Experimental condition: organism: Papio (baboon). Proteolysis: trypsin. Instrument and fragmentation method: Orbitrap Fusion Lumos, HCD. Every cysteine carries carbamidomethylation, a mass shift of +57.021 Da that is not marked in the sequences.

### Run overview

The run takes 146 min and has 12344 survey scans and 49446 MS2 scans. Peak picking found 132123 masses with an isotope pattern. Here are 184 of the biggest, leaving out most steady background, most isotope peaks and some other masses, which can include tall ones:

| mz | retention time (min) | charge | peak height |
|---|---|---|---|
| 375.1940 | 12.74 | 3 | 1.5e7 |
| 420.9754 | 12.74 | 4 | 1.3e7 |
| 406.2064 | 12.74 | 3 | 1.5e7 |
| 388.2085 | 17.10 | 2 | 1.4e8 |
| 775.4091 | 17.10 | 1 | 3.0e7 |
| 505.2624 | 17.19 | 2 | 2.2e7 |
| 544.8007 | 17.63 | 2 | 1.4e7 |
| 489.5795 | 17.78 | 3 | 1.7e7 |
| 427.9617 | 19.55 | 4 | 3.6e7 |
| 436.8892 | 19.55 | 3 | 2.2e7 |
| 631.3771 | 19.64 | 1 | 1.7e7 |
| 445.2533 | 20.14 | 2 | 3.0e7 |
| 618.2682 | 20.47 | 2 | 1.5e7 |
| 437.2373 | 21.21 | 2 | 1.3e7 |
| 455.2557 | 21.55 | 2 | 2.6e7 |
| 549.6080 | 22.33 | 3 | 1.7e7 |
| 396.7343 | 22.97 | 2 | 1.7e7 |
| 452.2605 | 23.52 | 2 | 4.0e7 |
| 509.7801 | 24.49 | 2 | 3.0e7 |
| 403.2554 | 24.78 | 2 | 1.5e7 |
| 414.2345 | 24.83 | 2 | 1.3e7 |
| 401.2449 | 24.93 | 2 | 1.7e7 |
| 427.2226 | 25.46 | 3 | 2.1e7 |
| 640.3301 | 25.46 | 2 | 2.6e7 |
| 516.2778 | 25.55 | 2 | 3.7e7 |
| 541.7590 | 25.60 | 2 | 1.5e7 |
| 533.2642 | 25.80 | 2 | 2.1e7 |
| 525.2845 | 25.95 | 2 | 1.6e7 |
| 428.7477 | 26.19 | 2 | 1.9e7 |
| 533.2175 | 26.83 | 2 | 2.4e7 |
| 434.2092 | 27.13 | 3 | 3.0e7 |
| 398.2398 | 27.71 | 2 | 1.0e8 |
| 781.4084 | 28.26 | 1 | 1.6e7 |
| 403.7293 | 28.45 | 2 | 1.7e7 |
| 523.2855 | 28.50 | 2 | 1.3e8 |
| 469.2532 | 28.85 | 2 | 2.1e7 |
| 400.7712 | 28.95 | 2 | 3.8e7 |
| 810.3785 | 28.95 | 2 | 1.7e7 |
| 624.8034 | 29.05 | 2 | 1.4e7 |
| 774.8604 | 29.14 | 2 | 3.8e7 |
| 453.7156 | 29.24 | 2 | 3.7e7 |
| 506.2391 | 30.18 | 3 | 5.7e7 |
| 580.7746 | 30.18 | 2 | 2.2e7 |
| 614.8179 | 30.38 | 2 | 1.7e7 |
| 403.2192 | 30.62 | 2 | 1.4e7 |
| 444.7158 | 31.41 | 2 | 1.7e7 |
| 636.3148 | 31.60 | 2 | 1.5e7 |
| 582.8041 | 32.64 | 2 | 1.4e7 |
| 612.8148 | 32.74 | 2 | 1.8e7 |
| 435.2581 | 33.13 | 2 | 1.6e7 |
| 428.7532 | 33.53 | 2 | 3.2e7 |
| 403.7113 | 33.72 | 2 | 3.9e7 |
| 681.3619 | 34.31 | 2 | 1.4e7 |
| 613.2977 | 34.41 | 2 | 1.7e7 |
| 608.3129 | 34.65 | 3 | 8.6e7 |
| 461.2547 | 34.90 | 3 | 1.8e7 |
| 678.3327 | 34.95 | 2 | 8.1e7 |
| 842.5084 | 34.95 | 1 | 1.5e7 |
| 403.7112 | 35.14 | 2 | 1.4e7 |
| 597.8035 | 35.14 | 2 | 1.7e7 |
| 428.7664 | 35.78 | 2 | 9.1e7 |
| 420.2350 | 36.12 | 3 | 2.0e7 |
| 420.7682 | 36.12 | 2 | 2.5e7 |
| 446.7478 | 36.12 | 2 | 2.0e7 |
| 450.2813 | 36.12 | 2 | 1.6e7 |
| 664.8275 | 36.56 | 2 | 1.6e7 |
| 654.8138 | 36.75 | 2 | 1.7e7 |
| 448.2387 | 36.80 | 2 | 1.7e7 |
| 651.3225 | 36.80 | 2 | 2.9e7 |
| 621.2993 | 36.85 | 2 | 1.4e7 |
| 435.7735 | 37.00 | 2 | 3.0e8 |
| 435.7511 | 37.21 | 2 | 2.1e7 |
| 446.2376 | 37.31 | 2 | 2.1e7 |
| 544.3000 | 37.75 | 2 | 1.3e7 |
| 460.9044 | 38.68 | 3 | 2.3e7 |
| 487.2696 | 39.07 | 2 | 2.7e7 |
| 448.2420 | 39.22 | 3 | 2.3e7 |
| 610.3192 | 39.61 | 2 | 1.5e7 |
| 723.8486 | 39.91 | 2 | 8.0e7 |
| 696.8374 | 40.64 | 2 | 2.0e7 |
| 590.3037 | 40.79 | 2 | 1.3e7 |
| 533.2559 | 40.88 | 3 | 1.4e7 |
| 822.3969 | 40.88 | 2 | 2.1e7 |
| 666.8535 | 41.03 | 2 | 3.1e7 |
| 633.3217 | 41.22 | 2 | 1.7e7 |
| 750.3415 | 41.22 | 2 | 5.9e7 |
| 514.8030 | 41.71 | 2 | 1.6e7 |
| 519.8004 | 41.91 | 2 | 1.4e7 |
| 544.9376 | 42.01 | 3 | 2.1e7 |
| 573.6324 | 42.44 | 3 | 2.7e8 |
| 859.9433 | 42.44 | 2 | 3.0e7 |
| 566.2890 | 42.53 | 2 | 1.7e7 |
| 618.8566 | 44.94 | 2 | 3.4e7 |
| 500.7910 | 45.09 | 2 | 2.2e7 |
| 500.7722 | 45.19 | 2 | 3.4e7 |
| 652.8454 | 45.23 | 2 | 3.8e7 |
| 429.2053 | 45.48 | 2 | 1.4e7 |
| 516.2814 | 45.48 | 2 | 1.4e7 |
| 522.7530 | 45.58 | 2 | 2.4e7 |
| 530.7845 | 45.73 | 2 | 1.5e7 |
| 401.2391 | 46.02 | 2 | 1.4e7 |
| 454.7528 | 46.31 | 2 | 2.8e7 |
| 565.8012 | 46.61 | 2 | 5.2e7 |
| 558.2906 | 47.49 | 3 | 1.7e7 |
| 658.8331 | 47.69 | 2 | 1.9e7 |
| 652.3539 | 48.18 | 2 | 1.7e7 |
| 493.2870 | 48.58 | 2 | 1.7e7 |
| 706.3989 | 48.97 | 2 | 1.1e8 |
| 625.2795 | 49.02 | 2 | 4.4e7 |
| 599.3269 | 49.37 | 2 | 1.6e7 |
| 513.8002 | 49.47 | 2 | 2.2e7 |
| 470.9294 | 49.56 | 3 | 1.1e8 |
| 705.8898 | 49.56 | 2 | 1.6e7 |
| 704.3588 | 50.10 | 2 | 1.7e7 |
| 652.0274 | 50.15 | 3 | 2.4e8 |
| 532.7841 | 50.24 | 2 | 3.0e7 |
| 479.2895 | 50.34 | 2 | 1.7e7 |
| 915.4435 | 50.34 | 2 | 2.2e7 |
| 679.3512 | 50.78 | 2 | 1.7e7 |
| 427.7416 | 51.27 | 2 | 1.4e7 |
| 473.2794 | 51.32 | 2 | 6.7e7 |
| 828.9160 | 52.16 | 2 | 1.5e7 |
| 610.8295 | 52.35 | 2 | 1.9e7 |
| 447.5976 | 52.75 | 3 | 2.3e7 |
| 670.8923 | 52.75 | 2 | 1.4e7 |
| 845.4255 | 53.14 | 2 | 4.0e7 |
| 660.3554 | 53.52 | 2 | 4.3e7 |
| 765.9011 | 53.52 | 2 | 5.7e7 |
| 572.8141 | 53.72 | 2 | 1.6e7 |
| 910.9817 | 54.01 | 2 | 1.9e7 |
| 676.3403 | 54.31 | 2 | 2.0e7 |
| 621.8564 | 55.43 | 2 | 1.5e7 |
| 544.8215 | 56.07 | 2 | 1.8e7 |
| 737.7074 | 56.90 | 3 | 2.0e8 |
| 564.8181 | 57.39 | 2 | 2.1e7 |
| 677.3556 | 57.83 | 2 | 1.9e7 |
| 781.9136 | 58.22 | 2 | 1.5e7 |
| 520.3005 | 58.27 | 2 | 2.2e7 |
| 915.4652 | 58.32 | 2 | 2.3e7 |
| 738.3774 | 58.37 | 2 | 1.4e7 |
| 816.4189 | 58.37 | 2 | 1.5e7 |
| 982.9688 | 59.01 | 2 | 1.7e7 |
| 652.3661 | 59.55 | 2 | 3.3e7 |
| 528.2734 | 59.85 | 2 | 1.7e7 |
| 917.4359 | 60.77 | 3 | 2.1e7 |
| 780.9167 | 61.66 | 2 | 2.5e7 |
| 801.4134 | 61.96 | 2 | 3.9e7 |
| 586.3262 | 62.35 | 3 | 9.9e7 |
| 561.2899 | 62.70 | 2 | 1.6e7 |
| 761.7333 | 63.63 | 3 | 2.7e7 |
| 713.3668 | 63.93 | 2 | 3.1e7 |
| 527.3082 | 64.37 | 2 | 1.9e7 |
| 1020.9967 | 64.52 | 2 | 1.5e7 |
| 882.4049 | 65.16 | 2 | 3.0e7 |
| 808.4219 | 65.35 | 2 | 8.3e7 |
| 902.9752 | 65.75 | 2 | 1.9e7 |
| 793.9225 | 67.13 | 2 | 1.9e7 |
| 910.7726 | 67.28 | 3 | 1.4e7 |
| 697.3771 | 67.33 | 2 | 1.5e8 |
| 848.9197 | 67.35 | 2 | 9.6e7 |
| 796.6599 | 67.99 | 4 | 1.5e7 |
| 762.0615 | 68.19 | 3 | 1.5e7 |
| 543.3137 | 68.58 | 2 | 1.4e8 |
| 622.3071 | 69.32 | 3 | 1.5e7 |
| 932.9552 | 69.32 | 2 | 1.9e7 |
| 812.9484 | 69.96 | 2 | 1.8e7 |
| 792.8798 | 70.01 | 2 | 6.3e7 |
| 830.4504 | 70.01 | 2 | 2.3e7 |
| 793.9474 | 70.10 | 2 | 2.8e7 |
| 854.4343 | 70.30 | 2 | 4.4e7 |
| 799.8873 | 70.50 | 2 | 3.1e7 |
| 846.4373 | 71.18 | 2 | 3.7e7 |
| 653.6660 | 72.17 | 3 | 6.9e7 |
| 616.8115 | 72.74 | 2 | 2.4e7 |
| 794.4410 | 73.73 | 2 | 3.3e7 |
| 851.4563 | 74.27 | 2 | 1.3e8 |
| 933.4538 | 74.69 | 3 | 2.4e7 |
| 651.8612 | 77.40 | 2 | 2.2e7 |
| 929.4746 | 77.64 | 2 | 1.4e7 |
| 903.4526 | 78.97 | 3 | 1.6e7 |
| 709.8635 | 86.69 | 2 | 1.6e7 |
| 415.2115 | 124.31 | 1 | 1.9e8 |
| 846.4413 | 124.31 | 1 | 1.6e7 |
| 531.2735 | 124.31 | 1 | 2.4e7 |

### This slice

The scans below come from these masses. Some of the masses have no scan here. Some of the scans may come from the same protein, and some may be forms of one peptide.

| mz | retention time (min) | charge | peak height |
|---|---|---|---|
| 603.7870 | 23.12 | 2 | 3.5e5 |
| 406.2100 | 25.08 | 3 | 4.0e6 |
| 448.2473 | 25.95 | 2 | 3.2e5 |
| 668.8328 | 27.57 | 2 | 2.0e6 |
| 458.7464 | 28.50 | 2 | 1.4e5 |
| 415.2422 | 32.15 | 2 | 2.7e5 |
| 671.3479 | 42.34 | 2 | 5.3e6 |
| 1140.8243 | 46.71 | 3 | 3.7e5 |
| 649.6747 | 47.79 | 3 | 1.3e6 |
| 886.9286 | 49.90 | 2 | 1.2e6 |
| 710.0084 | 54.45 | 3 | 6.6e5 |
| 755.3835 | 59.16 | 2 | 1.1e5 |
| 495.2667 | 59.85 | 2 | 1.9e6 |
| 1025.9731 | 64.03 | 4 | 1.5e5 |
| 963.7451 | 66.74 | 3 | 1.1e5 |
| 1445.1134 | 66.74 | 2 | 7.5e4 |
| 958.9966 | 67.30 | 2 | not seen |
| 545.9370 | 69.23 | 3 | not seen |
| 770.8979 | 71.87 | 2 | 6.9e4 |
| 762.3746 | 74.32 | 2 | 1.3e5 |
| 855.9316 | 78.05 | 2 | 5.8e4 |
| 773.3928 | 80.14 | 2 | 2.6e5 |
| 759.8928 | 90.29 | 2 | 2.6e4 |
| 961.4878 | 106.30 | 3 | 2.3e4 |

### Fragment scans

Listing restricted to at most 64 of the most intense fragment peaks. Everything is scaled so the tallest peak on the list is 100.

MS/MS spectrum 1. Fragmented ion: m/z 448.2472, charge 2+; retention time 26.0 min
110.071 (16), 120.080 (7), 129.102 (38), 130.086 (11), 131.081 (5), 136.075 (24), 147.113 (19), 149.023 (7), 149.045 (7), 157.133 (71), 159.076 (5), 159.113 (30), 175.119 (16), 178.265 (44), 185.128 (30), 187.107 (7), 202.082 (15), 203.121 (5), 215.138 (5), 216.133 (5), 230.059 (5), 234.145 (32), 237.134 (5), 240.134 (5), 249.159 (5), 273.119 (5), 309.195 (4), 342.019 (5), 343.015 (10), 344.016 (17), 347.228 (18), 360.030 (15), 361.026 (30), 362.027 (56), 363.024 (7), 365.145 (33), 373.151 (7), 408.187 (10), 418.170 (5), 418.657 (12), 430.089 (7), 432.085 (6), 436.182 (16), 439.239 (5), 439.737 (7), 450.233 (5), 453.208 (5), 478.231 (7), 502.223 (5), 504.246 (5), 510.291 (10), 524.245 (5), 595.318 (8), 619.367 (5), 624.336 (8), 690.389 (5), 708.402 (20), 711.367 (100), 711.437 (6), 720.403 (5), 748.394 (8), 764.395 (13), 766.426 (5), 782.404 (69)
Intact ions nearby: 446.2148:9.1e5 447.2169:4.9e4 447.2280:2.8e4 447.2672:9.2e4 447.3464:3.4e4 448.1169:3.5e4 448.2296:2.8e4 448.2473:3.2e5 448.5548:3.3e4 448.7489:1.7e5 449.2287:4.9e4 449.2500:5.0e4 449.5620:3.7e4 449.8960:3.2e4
Peaks accounted for:
mz,ion
147.11,y1
234.15,y2
347.23,y3
510.29,y4
624.34,y5
711.37,y6
782.40,y7
185.13,b2
129.10,y1-H2O
130.09,y1-NH3
216.13,y2-H2O
764.40,y7-H2O
157.13,a2
439.24,parent-H2O²⁺
439.74,parent-NH3²⁺
131.08,int(AS-CO)
159.08,int(AS)
202.08,int(SN)
273.12,int(ASN)
365.15,int(SNY)
436.18,int(ASNY)
478.23,int(SNYI)
136.08,imm(Y)
Possible peptides: {"LASNYISK": "99%"}
Source protein: Acyl-coenzyme A thioesterase MBLAC2 (MBLAC2, A0A096N277, Papio anubis)

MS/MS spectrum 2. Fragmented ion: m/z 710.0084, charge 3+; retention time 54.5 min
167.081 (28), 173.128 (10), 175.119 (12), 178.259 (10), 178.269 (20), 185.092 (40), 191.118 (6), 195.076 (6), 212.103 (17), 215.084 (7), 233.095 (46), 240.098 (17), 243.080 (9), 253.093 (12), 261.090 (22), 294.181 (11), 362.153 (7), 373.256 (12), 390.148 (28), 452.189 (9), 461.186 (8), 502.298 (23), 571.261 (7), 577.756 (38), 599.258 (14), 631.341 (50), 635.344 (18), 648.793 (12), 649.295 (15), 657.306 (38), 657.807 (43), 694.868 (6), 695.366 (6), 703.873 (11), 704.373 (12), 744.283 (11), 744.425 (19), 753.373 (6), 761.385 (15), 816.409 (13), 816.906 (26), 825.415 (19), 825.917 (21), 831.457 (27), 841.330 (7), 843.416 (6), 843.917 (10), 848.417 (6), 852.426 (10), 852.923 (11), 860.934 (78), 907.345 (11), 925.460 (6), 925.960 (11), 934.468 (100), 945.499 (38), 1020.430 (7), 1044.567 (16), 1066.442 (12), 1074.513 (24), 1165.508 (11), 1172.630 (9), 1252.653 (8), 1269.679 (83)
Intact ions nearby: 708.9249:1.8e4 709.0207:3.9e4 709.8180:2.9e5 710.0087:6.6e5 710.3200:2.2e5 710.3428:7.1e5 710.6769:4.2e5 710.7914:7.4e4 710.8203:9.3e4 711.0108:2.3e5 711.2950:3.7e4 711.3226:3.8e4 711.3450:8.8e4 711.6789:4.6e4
Peaks accounted for:
mz,ion
175.12,y1
373.26,y3
502.30,y4
631.34,y5
744.43,y6
831.46,y7
945.50,y8
1044.57,y9
1172.63,y10
1269.68,y11
635.34,y11²⁺
703.87,y12²⁺
761.39,y13²⁺
825.42,y14²⁺
860.93,y15²⁺
934.47,y16²⁺
261.09,b2
1252.65,y11-NH3
694.87,y12-H2O²⁺
816.41,y14-H2O²⁺
816.91,y14-NH3²⁺
852.43,y15-NH3²⁺
925.46,y16-H2O²⁺
925.96,y16-NH3²⁺
243.08,b2-H2O
390.15,b3-H2O
461.19,b4-H2O
841.33,b7-H2O
1066.44,b9-H2O
1165.51,b10-H2O
233.10,a2
253.09,int(DH)
452.19,int(AQDH)
695.37,y12-H2O²⁺ 13C
704.37,y12²⁺ 13C
825.92,y14²⁺ 13C
852.92,y15-NH3²⁺ 13C
Possible peptides: {"EMFAQDHPQVNSLEEVVR": "99%"}
Source protein: Malic enzyme (ME3, A0A096MYA2, Papio anubis)

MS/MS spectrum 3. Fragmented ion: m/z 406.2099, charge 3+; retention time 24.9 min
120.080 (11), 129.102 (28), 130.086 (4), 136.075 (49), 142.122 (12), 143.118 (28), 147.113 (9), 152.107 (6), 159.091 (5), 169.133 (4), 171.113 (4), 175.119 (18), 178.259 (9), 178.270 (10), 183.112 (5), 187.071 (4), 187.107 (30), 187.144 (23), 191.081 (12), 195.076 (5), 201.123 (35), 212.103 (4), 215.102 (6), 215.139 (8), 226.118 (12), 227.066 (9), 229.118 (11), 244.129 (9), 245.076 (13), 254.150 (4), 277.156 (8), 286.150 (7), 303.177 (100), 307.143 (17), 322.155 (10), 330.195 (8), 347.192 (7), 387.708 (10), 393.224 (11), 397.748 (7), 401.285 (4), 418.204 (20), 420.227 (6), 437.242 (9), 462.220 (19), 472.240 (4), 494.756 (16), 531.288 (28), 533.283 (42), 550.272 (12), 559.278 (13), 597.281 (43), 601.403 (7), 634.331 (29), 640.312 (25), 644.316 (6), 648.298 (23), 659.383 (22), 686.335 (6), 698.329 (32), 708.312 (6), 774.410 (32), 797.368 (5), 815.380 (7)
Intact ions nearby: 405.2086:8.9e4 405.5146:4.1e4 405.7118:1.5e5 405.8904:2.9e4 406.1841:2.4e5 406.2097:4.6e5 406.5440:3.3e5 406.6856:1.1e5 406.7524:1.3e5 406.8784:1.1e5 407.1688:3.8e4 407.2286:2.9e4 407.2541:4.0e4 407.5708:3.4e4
Peaks accounted for:
mz,ion
175.12,y1
303.18,y2
418.20,y3
531.29,y4
659.38,y5
330.20,y5²⁺
774.41,y6
387.71,y6²⁺
437.24,y7²⁺
494.76,y8²⁺
559.28,y9²⁺
229.12,b2
686.34,b6
286.15,y2-NH3
550.27,y9-H2O²⁺
201.12,a2
472.24,int(DKLD)
Possible peptides: {"VEDVDKLDQR": "99%"}
Source protein: Alpha-1,4 glucan phosphorylase (PYGM, B0CM64, Papio anubis)

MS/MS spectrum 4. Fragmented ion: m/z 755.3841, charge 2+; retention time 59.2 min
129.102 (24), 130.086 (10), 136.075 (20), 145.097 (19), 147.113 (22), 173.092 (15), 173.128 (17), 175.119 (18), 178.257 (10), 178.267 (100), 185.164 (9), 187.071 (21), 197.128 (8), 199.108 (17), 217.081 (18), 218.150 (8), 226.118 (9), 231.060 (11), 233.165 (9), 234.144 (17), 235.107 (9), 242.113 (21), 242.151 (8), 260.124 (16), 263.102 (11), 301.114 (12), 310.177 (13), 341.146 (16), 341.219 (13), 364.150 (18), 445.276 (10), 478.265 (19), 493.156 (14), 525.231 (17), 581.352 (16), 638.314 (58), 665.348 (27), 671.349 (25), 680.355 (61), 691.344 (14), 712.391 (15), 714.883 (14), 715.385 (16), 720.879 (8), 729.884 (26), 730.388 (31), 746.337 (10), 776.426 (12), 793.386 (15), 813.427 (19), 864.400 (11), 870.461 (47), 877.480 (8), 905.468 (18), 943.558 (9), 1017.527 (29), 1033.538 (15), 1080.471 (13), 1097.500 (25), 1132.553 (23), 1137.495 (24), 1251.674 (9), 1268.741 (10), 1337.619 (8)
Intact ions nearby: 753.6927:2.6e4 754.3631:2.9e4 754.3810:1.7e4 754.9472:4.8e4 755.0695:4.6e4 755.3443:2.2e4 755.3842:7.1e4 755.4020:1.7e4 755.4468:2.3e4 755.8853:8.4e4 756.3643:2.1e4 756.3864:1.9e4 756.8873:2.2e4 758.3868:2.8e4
Peaks accounted for:
mz,ion
147.11,y1
218.15,y2
776.43,y7
905.47,y8
1033.54,y9
217.08,b2
364.15,b3
129.10,y1-H2O
130.09,y1-NH3
Possible peptides: {"SEFLQESNLIMAK": "90%"}
Source protein: Tetratricopeptide repeat protein 7B (TTC7B, A0A2I3NHH9, Papio anubis)

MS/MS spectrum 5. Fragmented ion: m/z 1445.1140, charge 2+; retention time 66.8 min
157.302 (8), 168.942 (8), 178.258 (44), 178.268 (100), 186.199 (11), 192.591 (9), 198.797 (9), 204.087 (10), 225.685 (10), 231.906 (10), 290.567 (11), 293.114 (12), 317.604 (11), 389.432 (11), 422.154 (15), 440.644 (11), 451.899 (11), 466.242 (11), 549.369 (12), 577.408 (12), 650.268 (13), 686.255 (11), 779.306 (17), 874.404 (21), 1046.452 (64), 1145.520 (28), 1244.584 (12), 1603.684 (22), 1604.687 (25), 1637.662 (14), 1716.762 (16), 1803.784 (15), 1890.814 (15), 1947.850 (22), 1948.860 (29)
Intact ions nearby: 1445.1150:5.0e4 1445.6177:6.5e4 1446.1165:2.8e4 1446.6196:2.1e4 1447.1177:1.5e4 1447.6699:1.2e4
Peaks accounted for:
mz,ion
466.24,y3
874.40,y7
1046.45,y9
1145.52,y10
1244.58,y11
1603.68,y14
1716.76,y15
1803.78,y16
1890.81,y17
1947.85,y18
650.27,b5
779.31,b6
422.15,int(YEE)
1604.69,y14 13C
1948.86,y18 13C
Possible peptides: {"EVYEEEYGSSLEDDVVGDTSGYYQR": "99%"}
Source protein: Annexin (ANXA5, A0A096NA81, Papio anubis)

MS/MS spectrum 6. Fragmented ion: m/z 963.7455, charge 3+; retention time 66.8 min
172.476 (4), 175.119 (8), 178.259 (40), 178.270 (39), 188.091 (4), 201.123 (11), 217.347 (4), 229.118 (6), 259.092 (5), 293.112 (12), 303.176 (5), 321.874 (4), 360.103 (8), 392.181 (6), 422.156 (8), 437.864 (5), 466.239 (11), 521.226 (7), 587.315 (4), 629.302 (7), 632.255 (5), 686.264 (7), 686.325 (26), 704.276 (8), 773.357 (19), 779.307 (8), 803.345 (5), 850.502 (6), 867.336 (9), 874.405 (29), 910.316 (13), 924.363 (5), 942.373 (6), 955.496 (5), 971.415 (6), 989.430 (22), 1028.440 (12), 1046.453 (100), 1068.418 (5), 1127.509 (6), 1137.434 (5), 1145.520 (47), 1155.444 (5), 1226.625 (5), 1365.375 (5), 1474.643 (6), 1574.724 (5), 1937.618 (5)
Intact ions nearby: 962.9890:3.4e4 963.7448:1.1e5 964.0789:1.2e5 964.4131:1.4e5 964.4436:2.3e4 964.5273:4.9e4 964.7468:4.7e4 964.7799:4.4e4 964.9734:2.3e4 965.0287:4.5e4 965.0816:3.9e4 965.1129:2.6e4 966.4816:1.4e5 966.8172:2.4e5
Same neutral mass as scan 5, at another charge and at about the same time. Recurring here: that scan's b6, y3, y7, y9 and y10.
Peaks accounted for:
mz,ion
175.12,y1
303.18,y2
466.24,y3
629.30,y4
686.33,y5
773.36,y6
874.41,y7
989.43,y8
1046.45,y9
1145.52,y10
1474.64,y13
229.12,b2
392.18,b3
521.23,b4
779.31,b6
942.37,b7
971.42,y8-H2O
1028.44,y9-H2O
1127.51,y10-H2O
632.26,b5-H2O
924.36,b7-H2O
1068.42,b9-H2O
1155.44,b10-H2O
201.12,a2
259.09,int(EE)
293.11,int(YE)
360.10,int(EDD)
422.16,int(YEE)
Possible peptides: {"EVYEEEYGSSLEDDVVGDTSGYYQR": "99%"}
Source protein: Annexin (ANXA5, A0A096NA81, Papio anubis)

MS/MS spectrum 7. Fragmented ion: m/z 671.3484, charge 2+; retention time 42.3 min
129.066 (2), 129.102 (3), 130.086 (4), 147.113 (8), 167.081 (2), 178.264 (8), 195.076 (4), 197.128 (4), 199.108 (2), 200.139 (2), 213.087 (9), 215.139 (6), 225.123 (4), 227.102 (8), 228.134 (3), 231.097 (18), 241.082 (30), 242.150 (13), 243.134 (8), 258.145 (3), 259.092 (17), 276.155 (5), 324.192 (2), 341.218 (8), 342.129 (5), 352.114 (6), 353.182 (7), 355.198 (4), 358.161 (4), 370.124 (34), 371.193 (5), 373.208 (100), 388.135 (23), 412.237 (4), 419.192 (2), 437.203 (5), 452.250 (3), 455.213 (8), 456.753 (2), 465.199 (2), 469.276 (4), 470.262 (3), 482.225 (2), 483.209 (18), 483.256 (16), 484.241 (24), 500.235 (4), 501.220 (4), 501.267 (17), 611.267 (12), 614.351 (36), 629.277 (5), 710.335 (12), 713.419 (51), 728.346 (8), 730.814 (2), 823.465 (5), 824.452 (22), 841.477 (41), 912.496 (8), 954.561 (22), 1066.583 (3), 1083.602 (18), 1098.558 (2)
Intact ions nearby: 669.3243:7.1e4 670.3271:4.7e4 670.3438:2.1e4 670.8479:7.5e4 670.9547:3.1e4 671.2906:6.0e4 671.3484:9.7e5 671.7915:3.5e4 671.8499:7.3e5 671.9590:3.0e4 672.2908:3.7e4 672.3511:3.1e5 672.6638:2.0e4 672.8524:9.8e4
Peaks accounted for:
mz,ion
147.11,y1
276.16,y2
373.21,y3
501.27,y4
614.35,y5
713.42,y6
841.48,y7
954.56,y8
1083.60,y9
259.09,b2
388.14,b3
501.22,b4
629.28,b5
728.35,b6
129.10,y1-H2O
130.09,y1-NH3
258.15,y2-H2O
355.20,y3-H2O
483.26,y4-H2O
484.24,y4-NH3
823.47,y7-H2O
824.45,y7-NH3
412.24,y7-H2O²⁺
1066.58,y9-NH3
241.08,b2-H2O
370.12,b3-H2O
483.21,b4-H2O
611.27,b5-H2O
710.34,b6-H2O
231.10,a2
199.11,int(PE-CO)
200.14,int(QV-CO)
215.14,int(EL-CO)
225.12,int(EL-H2O)
227.10,int(PE)
228.13,int(QV)
242.15,int(LQ)
243.13,int(EL)
341.22,int(LQV)
353.18,int(ELQ-H2O)
371.19,int(ELQ)
469.28,int(QVIQ)
470.26,int(ELQV)
500.24,int(EELQ)
Possible peptides: {"EEELQVIQPEK": "99%"}
Source protein: Ig-like domain-containing protein (A0A8I5N554, Papio anubis)

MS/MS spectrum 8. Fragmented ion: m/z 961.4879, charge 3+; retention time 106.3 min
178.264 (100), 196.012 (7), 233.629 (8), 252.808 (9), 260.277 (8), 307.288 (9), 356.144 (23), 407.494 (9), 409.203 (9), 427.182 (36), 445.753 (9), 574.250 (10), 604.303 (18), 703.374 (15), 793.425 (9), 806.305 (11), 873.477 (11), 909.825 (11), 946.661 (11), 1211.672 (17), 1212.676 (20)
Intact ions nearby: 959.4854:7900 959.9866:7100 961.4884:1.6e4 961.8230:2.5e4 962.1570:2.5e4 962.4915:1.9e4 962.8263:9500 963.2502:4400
Peaks accounted for: no ion series assigned
Possible peptides: no reliable match

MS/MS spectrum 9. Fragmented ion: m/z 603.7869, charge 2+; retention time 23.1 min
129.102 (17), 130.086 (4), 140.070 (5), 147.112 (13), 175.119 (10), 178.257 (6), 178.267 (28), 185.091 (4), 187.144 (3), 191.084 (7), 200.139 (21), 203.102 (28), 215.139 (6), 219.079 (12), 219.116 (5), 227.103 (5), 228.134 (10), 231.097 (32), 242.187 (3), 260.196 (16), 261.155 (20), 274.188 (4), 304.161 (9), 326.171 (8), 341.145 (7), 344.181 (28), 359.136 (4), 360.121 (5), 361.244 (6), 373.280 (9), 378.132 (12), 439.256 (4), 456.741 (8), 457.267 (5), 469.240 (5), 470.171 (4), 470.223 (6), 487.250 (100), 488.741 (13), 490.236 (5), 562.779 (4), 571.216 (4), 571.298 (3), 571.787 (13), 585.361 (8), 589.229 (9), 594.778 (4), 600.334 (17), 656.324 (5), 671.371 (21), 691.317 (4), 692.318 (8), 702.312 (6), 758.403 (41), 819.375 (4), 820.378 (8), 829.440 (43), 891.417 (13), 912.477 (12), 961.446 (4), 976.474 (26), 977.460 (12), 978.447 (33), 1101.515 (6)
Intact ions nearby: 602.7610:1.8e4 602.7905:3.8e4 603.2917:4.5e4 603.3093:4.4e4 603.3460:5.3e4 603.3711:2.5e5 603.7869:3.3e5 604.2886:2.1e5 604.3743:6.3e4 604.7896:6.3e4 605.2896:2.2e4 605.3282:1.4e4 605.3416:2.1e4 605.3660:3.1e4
Peaks accounted for:
mz,ion
147.11,y1
261.16,y2
487.25,y4
600.33,y5
671.37,y6
758.40,y7
829.44,y8
976.47,y9
488.74,y9²⁺
231.10,b2
378.13,b3
129.10,y1-H2O
130.09,y1-NH3
469.24,y4-H2O
470.22,y4-NH3
912.48,y9-CH4SO
456.74,y9-CH4SO²⁺
360.12,b3-H2O
589.23,b6-H2O
656.32,b7-CH4SO
702.31,b7-H2O
203.10,a2
571.79,parent-CH4SO²⁺
594.78,parent-H2O²⁺
191.08,int(M[Oxidation]A-CO)
219.08,int(M[Oxidation]A)
227.10,int(PE)
341.15,int(PEN)
Possible peptides: {"TEM[Oxidation]ASALPENK": "99%"}
Source protein: Ig-like domain-containing protein (A0A8I5N554, Papio anubis)

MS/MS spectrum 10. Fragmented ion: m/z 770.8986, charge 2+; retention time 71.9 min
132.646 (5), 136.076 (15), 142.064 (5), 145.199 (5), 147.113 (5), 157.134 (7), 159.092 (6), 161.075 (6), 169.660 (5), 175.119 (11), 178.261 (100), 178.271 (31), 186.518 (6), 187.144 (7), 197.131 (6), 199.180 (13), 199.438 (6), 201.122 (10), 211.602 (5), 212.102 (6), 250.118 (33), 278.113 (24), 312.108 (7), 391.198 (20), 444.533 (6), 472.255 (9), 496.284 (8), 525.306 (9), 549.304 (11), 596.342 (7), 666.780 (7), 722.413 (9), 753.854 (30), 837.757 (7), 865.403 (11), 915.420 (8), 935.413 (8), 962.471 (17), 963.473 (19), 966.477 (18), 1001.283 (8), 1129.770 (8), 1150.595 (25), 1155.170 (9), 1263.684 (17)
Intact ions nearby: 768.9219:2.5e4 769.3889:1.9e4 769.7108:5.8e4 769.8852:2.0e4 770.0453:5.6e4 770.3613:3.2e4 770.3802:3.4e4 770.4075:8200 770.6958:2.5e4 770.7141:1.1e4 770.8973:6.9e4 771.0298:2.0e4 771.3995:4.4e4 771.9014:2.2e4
Peaks accounted for:
mz,ion
147.11,y1
722.41,y6
966.48,y8
1150.60,y10
1263.68,y11
278.11,b2
391.20,b3
250.12,a2
136.08,imm(Y)
Possible peptides: {"NYIALEDFVEVTK": "90%"}
Source protein: Wolframin (WFS1, A0A8I5NSY6, Papio anubis)

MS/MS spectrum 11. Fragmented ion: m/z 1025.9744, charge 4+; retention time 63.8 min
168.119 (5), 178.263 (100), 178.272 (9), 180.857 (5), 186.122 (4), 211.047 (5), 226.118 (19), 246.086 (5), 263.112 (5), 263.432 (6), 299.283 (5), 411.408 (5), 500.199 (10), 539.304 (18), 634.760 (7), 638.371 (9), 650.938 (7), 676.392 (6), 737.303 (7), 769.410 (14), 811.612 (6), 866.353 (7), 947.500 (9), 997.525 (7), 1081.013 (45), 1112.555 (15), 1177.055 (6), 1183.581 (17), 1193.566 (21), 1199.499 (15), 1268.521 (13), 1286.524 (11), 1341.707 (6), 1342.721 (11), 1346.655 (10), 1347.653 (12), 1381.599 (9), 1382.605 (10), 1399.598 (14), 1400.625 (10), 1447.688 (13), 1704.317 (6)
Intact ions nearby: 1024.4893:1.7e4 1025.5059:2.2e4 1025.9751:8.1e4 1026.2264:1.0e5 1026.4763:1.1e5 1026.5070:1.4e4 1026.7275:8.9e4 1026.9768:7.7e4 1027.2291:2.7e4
Peaks accounted for:
mz,ion
539.30,y4
638.37,y5
769.41,y6
997.53,y8
1112.56,y9
1183.58,y10
1346.66,y11
1447.69,y12
1081.01,y19²⁺
1193.57,y21²⁺
1199.50,b11
1286.52,b12
1399.60,b13
1268.52,b12-H2O
634.76,b12-H2O²⁺
1381.60,b13-H2O
1382.61,b13-NH3
226.12,int(PQ)
500.20,int(PASED)
1347.65,y11 13C
Possible peptides: {"AAEPNN[Deamidated]HTEYASIQTSPQPASEDTLTYADLDMVHLNR": "40%", "AAEPN[Deamidated]NHTEYASIQTSPQPASEDTLTYADLDMVHLNR": "40%"}
Source protein: Ig-like domain-containing protein (A0A8I5N554, Papio anubis), if the peptide is right

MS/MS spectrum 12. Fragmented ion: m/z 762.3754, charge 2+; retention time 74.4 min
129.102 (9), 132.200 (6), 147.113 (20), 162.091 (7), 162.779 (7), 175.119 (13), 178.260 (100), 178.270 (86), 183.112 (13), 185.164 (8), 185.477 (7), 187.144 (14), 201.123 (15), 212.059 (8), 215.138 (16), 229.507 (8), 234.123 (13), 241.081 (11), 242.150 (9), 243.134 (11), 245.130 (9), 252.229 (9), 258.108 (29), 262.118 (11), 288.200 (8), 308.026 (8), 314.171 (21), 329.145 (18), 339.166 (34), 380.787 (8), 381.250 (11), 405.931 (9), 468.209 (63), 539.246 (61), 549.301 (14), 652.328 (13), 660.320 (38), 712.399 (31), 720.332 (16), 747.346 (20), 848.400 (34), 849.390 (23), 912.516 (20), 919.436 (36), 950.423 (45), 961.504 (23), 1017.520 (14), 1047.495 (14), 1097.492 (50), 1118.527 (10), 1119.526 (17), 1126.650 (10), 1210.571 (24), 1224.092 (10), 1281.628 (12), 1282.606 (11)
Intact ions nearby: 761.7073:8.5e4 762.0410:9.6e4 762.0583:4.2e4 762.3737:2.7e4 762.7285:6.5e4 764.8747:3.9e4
Peaks accounted for:
mz,ion
175.12,y1
288.20,y2
720.33,y6
950.42,y8
1097.49,y9
1210.57,y10
1281.63,y11
243.13,b2
314.17,b3
215.14,a2
Possible peptides: {"ELALFTEGEDMLR": "99%"}
Source protein: Acyl-coenzyme A oxidase (ACOX3, A0A8I5NCG8, Papio anubis)

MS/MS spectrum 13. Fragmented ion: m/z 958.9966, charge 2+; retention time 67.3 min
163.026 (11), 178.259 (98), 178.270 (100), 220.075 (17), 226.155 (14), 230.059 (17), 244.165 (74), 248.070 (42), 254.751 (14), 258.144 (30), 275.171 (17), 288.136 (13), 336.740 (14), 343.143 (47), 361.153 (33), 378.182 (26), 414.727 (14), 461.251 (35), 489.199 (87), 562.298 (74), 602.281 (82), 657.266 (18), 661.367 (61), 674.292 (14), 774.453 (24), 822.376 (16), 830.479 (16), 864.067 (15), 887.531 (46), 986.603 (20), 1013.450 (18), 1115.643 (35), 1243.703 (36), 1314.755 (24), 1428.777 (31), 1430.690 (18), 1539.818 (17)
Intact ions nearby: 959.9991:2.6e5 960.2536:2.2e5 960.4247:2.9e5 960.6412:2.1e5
Peaks accounted for:
mz,ion
275.17,y2
461.25,y3
562.30,y4
661.37,y5
774.45,y6
887.53,y7
986.60,y8
1115.64,y9
1243.70,y10
1428.78,y12
248.07,b2
361.15,b3
674.29,b6
258.14,y2-NH3
1539.82,y13-NH3
230.06,b2-H2O
343.14,b3-H2O
657.27,b6-NH3
220.08,a2
288.14,int(TW)
Possible peptides: {"CSLQNAQEVLIVTWQK": "99%"}
Source protein: OX-2 membrane glycoprotein (CD200, A0A2I3LGN1, Papio anubis)

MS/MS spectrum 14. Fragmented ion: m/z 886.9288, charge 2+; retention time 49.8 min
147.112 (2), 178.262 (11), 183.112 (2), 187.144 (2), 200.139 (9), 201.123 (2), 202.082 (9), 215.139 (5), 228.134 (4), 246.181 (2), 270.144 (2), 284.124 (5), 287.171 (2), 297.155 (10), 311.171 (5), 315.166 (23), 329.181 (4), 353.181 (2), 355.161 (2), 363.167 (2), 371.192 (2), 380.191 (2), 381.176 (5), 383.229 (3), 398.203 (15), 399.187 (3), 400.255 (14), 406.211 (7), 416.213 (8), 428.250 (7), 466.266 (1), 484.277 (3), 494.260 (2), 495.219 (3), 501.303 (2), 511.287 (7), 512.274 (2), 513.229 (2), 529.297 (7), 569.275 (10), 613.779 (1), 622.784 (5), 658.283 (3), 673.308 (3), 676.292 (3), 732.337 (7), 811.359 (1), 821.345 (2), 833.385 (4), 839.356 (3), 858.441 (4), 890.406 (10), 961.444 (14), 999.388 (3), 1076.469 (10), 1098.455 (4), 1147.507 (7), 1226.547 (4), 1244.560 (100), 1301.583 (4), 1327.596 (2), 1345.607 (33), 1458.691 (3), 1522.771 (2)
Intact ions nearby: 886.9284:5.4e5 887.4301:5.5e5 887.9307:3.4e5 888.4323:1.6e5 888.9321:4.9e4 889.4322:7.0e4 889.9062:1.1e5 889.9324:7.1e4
Peaks accounted for:
mz,ion
147.11,y1
246.18,y2
406.21,y3
569.28,y4
732.34,y5
833.39,y6
890.41,y7
961.44,y8
1076.47,y9
1147.51,y10
1244.56,y11
622.78,y11²⁺
1345.61,y12
673.31,y12²⁺
1458.69,y13
201.12,b2
315.17,b3
428.25,b4
529.30,b5
1226.55,y11-H2O
613.78,y11-H2O²⁺
1327.60,y12-H2O
183.11,b2-H2O
297.16,b3-H2O
511.29,b5-H2O
512.27,b5-NH3
287.17,a3
400.26,a4
501.30,a5
187.14,int(IT-CO)
200.14,int(NI-CO)
202.08,int(SN)
215.14,int(IT)
228.13,int(NI)
270.14,int(TPA)
284.12,int(PAD)
311.17,int(NIT-H2O)
329.18,int(NIT)
355.16,int(PADA)
383.23,int(ITPA)
416.21,int(SNIT)
513.23,int(PADAGT)
Possible peptides: {"ISNITPADAGTYYCVK": "99%"}
Source protein: Ig-like domain-containing protein (A0A8I5N554, Papio anubis)

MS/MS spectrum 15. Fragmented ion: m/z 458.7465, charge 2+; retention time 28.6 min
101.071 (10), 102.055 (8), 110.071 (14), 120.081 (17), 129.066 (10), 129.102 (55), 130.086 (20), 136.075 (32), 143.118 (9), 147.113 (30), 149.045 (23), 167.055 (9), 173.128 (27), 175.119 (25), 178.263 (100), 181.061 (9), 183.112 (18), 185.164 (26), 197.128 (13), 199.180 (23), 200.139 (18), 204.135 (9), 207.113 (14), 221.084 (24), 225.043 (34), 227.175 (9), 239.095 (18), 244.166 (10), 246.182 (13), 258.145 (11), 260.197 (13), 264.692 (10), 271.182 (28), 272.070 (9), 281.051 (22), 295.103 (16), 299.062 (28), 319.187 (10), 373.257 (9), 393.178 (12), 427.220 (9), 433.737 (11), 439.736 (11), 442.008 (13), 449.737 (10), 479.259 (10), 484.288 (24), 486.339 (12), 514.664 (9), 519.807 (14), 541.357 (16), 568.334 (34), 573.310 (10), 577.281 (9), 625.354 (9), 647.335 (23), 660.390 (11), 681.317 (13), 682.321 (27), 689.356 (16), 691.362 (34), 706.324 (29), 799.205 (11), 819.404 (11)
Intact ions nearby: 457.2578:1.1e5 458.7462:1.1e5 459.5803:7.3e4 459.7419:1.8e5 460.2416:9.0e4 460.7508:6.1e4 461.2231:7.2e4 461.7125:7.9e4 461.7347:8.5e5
Peaks accounted for: no ion series assigned
Possible peptides: none found

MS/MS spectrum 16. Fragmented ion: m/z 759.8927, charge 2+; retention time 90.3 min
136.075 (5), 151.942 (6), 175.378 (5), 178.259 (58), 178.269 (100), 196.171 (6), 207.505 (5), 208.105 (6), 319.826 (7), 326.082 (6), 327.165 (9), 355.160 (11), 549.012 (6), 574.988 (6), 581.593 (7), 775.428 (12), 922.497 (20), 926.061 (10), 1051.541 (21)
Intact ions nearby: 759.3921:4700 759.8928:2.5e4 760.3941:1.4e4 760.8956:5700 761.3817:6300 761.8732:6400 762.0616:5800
Peaks accounted for:
mz,ion
775.43,y7
922.50,y8
1051.54,y9
355.16,b4
327.17,a4
Possible peptides: {"[Gln->pyro-Glu]-QGSVIEFSTILEGR": "90%"}
Source protein: Wolframin (WFS1, A0A8I5NSY6, Papio anubis)

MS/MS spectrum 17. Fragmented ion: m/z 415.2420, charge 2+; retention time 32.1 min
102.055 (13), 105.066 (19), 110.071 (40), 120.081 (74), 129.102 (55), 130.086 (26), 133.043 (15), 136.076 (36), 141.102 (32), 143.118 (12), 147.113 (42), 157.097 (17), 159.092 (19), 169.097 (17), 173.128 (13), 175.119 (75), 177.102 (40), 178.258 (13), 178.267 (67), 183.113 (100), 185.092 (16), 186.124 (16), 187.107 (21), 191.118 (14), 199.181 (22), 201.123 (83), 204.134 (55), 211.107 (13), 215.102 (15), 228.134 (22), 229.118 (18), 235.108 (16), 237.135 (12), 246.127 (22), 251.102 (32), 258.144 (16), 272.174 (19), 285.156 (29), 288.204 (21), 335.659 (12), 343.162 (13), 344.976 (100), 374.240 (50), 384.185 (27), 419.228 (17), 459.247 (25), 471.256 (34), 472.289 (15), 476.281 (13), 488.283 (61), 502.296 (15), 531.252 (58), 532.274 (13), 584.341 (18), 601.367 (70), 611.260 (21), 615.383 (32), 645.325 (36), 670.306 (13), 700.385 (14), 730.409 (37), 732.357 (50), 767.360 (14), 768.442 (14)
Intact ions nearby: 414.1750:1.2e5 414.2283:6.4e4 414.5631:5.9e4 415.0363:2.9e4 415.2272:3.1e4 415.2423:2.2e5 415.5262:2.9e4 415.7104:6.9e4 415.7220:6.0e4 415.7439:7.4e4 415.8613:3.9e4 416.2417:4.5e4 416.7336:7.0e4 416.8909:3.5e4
Peaks accounted for:
mz,ion
147.11,y1
204.13,y2
374.24,y4
488.28,y5
601.37,y6
229.12,b2
129.10,y1-H2O
130.09,y1-NH3
186.12,y2-H2O
187.11,y2-NH3
471.26,y5-NH3
584.34,y6-NH3
211.11,b2-H2O
102.06,a1
201.12,a2
228.13,int(GLG)
285.16,int(LNG)
Possible peptides: {"EVLNGLGK": "90%"}
Source protein: Amine oxidase (MAOA, A0A096P0Q6, Papio anubis)

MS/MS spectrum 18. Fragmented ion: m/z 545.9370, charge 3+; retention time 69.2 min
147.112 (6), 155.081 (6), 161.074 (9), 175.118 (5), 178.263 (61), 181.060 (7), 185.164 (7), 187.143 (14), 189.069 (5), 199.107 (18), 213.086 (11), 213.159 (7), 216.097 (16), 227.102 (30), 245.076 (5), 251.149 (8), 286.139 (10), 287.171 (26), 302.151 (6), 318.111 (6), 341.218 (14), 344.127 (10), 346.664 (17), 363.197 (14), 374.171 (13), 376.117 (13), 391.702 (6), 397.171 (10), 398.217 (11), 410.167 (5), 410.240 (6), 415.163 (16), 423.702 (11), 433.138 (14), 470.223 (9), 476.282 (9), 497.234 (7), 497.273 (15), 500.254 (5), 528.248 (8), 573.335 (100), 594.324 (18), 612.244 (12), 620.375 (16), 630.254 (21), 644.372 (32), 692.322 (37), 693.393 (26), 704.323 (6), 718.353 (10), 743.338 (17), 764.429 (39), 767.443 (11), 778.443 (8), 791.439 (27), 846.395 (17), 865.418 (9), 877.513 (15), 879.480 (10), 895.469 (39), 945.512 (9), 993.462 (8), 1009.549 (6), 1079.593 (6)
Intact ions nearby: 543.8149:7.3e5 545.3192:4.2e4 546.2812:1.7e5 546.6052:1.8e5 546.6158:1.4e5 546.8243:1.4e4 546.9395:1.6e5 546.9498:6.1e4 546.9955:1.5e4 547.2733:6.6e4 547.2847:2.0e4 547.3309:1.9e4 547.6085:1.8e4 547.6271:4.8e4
Peaks accounted for:
mz,ion
147.11,y1
573.34,y5
287.17,y5²⁺
644.37,y6
Possible peptides: {"MLMPMASVMAVTEPK": "60%"}
Source protein: Protein adenylyltransferase FICD (FICD, A0A096MT37, Papio anubis), if the peptide is right

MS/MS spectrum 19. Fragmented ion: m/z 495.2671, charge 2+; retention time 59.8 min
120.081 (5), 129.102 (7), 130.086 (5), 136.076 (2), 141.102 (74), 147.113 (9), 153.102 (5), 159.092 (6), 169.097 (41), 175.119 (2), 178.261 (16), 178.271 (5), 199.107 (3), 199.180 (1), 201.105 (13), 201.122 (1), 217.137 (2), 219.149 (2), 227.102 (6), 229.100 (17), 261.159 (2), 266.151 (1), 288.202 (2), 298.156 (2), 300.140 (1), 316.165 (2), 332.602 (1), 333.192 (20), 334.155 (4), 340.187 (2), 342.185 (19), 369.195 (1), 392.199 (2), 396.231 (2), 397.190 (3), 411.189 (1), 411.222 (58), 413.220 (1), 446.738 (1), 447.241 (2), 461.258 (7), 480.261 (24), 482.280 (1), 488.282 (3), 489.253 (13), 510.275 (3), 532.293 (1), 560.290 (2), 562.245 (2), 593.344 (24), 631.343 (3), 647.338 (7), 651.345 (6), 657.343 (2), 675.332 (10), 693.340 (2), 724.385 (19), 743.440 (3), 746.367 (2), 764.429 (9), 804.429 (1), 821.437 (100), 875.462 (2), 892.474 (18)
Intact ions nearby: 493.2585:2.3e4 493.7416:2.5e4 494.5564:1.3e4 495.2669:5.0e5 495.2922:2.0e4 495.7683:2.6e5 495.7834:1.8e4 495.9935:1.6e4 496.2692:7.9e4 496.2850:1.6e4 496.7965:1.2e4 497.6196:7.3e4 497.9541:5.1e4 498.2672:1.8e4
Peaks accounted for:
mz,ion
147.11,y1
333.19,y2
480.26,y3
593.34,y4
724.39,y5
821.44,y6
411.22,y6²⁺
892.47,y7
446.74,y7²⁺
169.10,b2
266.15,b3
397.19,b4
510.28,b5
657.34,b6
129.10,y1-H2O
130.09,y1-NH3
316.17,y2-NH3
141.10,a2
369.20,a4
482.28,a5
201.11,int(PM-CO)
229.10,int(PM)
261.16,int(IF)
300.14,int(APM)
334.16,int(FW)
342.19,int(PMI)
392.20,int(MIF)
413.22,int(APMI)
447.24,int(IFW)
489.25,int(PMIF)
675.33,int(PMIFW)
120.08,imm(F)
159.09,imm(W)
Possible peptides: {"PAPMIFWK": "99%"}
Source protein: OX-2 membrane glycoprotein (CD200, A0A2I3LGN1, Papio anubis)

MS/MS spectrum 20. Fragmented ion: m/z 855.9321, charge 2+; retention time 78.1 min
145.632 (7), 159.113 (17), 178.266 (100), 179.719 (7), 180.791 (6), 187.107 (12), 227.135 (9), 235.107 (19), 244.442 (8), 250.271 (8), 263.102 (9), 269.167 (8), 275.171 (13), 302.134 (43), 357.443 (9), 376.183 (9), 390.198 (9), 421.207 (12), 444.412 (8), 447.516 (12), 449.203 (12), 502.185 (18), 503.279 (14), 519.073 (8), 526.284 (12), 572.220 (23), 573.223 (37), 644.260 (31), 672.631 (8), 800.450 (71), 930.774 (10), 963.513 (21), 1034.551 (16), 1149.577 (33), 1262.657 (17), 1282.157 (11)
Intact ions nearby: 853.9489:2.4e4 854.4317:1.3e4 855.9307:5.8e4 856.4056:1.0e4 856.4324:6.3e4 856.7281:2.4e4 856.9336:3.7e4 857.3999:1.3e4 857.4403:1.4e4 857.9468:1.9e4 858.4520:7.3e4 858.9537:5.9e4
Peaks accounted for:
mz,ion
275.17,y2
390.20,y3
503.28,y4
800.45,y7
963.51,y8
1034.55,y9
1149.58,y10
1262.66,y11
187.11,b2
302.13,b3
449.20,b4
159.11,a2
421.21,a4
235.11,int(AY)
263.10,int(DF)
376.18,int(DFL)
526.28,int(PSILD)
Possible peptides: {"SVDFLDAYPSILDQK": "99%"}
Source protein: Acyl-coenzyme A oxidase (ACOX3, A0A8I5NCG8, Papio anubis)

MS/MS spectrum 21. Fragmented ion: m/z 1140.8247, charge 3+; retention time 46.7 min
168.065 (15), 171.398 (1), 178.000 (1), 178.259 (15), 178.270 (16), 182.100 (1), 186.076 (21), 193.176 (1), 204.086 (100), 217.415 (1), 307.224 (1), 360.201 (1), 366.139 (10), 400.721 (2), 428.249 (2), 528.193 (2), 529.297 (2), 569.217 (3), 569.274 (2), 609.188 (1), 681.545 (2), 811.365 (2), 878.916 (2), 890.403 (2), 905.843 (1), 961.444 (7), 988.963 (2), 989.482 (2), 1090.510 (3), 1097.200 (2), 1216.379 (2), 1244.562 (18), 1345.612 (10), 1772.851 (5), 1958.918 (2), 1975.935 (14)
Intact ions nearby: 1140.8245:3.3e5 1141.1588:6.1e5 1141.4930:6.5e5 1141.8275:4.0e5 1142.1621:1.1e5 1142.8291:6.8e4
Peaks accounted for:
mz,ion
569.27,y4
890.40,y7
961.44,y8
1244.56,y11
1345.61,y12
428.25,b4
529.30,b5
168.07,oxonium HexNAc-2H2O
186.08,oxonium HexNAc-H2O
204.09,oxonium HexNAc
366.14,oxonium HexHexNAc
528.19,oxonium Hex2HexNAc
1772.85,Y0
1975.94,Y1
Possible peptides: {"ISNITPADAGTYYCVK, glycosylated (about 1648 Da of glycan, composition uncertain)": "90%"}
Source protein: Ig-like domain-containing protein (A0A8I5N554, Papio anubis)

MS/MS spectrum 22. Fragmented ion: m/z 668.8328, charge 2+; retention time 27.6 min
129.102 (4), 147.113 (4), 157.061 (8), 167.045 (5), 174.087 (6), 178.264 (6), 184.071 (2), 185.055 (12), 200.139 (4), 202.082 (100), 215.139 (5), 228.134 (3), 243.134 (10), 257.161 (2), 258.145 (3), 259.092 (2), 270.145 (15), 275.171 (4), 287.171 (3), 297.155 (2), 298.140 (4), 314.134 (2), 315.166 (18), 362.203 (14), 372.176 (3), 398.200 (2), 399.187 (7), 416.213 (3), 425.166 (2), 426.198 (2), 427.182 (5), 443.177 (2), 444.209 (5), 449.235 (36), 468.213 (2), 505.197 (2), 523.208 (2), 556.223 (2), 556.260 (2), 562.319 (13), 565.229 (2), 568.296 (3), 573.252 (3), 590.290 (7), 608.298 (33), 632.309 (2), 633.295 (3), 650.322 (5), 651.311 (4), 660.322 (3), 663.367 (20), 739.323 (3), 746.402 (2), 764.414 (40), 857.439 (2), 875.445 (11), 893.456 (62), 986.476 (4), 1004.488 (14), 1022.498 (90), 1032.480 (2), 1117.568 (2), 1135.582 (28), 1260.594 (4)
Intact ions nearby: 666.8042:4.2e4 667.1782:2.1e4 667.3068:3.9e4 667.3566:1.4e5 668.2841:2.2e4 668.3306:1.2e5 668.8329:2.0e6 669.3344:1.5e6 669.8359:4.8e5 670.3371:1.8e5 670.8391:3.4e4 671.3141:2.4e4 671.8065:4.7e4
Peaks accounted for:
mz,ion
147.11,y1
275.17,y2
362.20,y3
449.24,y4
562.32,y5
663.37,y6
764.41,y7
893.46,y8
1022.50,y9
1135.58,y10
568.30,y10²⁺
202.08,b2
315.17,b3
444.21,b4
573.25,b5
129.10,y1-H2O
257.16,y2-H2O
258.15,y2-NH3
746.40,y7-H2O
875.45,y8-H2O
1004.49,y9-H2O
1117.57,y10-H2O
184.07,b2-H2O
185.06,b2-NH3
297.16,b3-H2O
298.14,b3-NH3
426.20,b4-H2O
427.18,b4-NH3
556.22,b5-NH3
174.09,a2
287.17,a3
416.21,a4
660.32,parent-NH3²⁺
200.14,int(NI-CO)
215.14,int(TI)
228.13,int(NI)
243.13,int(IE)
259.09,int(EE)
372.18,int(IEE)
Possible peptides: {"SNIEETTISSQK": "99%"}
Source protein: Vimentin (INA, A0A096P6G7, Papio anubis)

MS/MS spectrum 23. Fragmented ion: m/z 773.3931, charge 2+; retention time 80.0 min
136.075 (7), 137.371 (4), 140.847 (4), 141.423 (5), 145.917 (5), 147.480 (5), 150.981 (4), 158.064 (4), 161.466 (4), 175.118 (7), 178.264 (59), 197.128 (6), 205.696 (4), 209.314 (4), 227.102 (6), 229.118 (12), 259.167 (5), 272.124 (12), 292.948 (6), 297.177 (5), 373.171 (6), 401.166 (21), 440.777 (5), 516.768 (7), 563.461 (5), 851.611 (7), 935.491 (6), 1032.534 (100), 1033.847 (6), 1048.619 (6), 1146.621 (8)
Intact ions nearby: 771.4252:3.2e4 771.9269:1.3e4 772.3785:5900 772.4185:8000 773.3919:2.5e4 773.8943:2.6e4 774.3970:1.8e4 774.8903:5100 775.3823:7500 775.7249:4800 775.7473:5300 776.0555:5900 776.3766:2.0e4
Peaks accounted for:
mz,ion
175.12,y1
1032.53,y8
516.77,y8²⁺
272.12,b3
401.17,b4
373.17,a4
229.12,int(VE)
Possible peptides: {"GDVEIPFEEILER": "90%"}
Source protein: Wolframin (WFS1, A0A8I5NSY6, Papio anubis)

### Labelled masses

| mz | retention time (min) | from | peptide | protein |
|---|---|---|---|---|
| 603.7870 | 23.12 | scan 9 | TEM[Oxidation]ASALPENK | Ig-like domain-containing protein (A0A8I5N554) |
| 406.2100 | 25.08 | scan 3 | VEDVDKLDQR | PYGM |
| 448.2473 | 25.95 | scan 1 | LASNYISK | MBLAC2 |
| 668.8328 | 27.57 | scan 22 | SNIEETTISSQK | INA |
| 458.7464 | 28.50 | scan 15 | unlabelled | - |
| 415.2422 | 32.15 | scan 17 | EVLNGLGK | MAOA |
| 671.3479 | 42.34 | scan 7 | EEELQVIQPEK | Ig-like domain-containing protein (A0A8I5N554) |
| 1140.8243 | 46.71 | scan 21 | ISNITPADAGTYYCVK, glycosylated (about 1648 Da of glycan, composition uncertain) | Ig-like domain-containing protein (A0A8I5N554) |
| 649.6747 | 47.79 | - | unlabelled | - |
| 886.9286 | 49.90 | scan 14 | ISNITPADAGTYYCVK | Ig-like domain-containing protein (A0A8I5N554) |
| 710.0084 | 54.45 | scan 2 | EMFAQDHPQVNSLEEVVR | ME3 |
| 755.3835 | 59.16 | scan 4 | SEFLQESNLIMAK | TTC7B |
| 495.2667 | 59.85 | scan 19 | PAPMIFWK | CD200 |
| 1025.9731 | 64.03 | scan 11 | AAEPNN[Deamidated]HTEYASIQTSPQPASEDTLTYADLDMVHLNR (only a guess) | Ig-like domain-containing protein (A0A8I5N554), if the peptide is right |
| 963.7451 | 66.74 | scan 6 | EVYEEEYGSSLEDDVVGDTSGYYQR | ANXA5 |
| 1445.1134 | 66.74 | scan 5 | EVYEEEYGSSLEDDVVGDTSGYYQR | ANXA5 |
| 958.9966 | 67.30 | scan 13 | CSLQNAQEVLIVTWQK | CD200 |
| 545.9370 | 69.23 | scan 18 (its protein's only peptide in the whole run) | MLMPMASVMAVTEPK (uncertain) | FICD, if the peptide is right (rests on one peptide) |
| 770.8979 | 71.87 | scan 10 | NYIALEDFVEVTK | WFS1 |
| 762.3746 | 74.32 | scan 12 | ELALFTEGEDMLR | ACOX3 |
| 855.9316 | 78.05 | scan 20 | SVDFLDAYPSILDQK | ACOX3 |
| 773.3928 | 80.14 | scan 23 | GDVEIPFEEILER | WFS1 |
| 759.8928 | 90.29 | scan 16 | [Gln->pyro-Glu]-QGSVIEFSTILEGR | WFS1 |
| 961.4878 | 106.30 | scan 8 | unlabelled | - |

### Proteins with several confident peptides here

- Scans 7, 9, 14 and 21: 3 peptides of Ig-like domain-containing protein (A0A8I5N554, Papio anubis). These scans cover residues 31-41, 108-123 and 295-305 of its 507 residues. Scan 11 may belong here too.
- Scans 10, 16 and 23: 3 peptides of Wolframin (WFS1, A0A8I5NSY6, Papio anubis). These scans cover residues 82-94, 238-250 and 817-830 of its 888 residues.
- Scans 12 and 20: 2 peptides of Acyl-coenzyme A oxidase (ACOX3, A0A8I5NCG8, Papio anubis). These scans cover residues 34-46 and 485-499 of its 778 residues.
- Scans 13 and 19: 2 peptides of OX-2 membrane glycoprotein (CD200, A0A2I3LGN1, Papio anubis). These scans cover residues 76-91 and 191-198 of its 294 residues.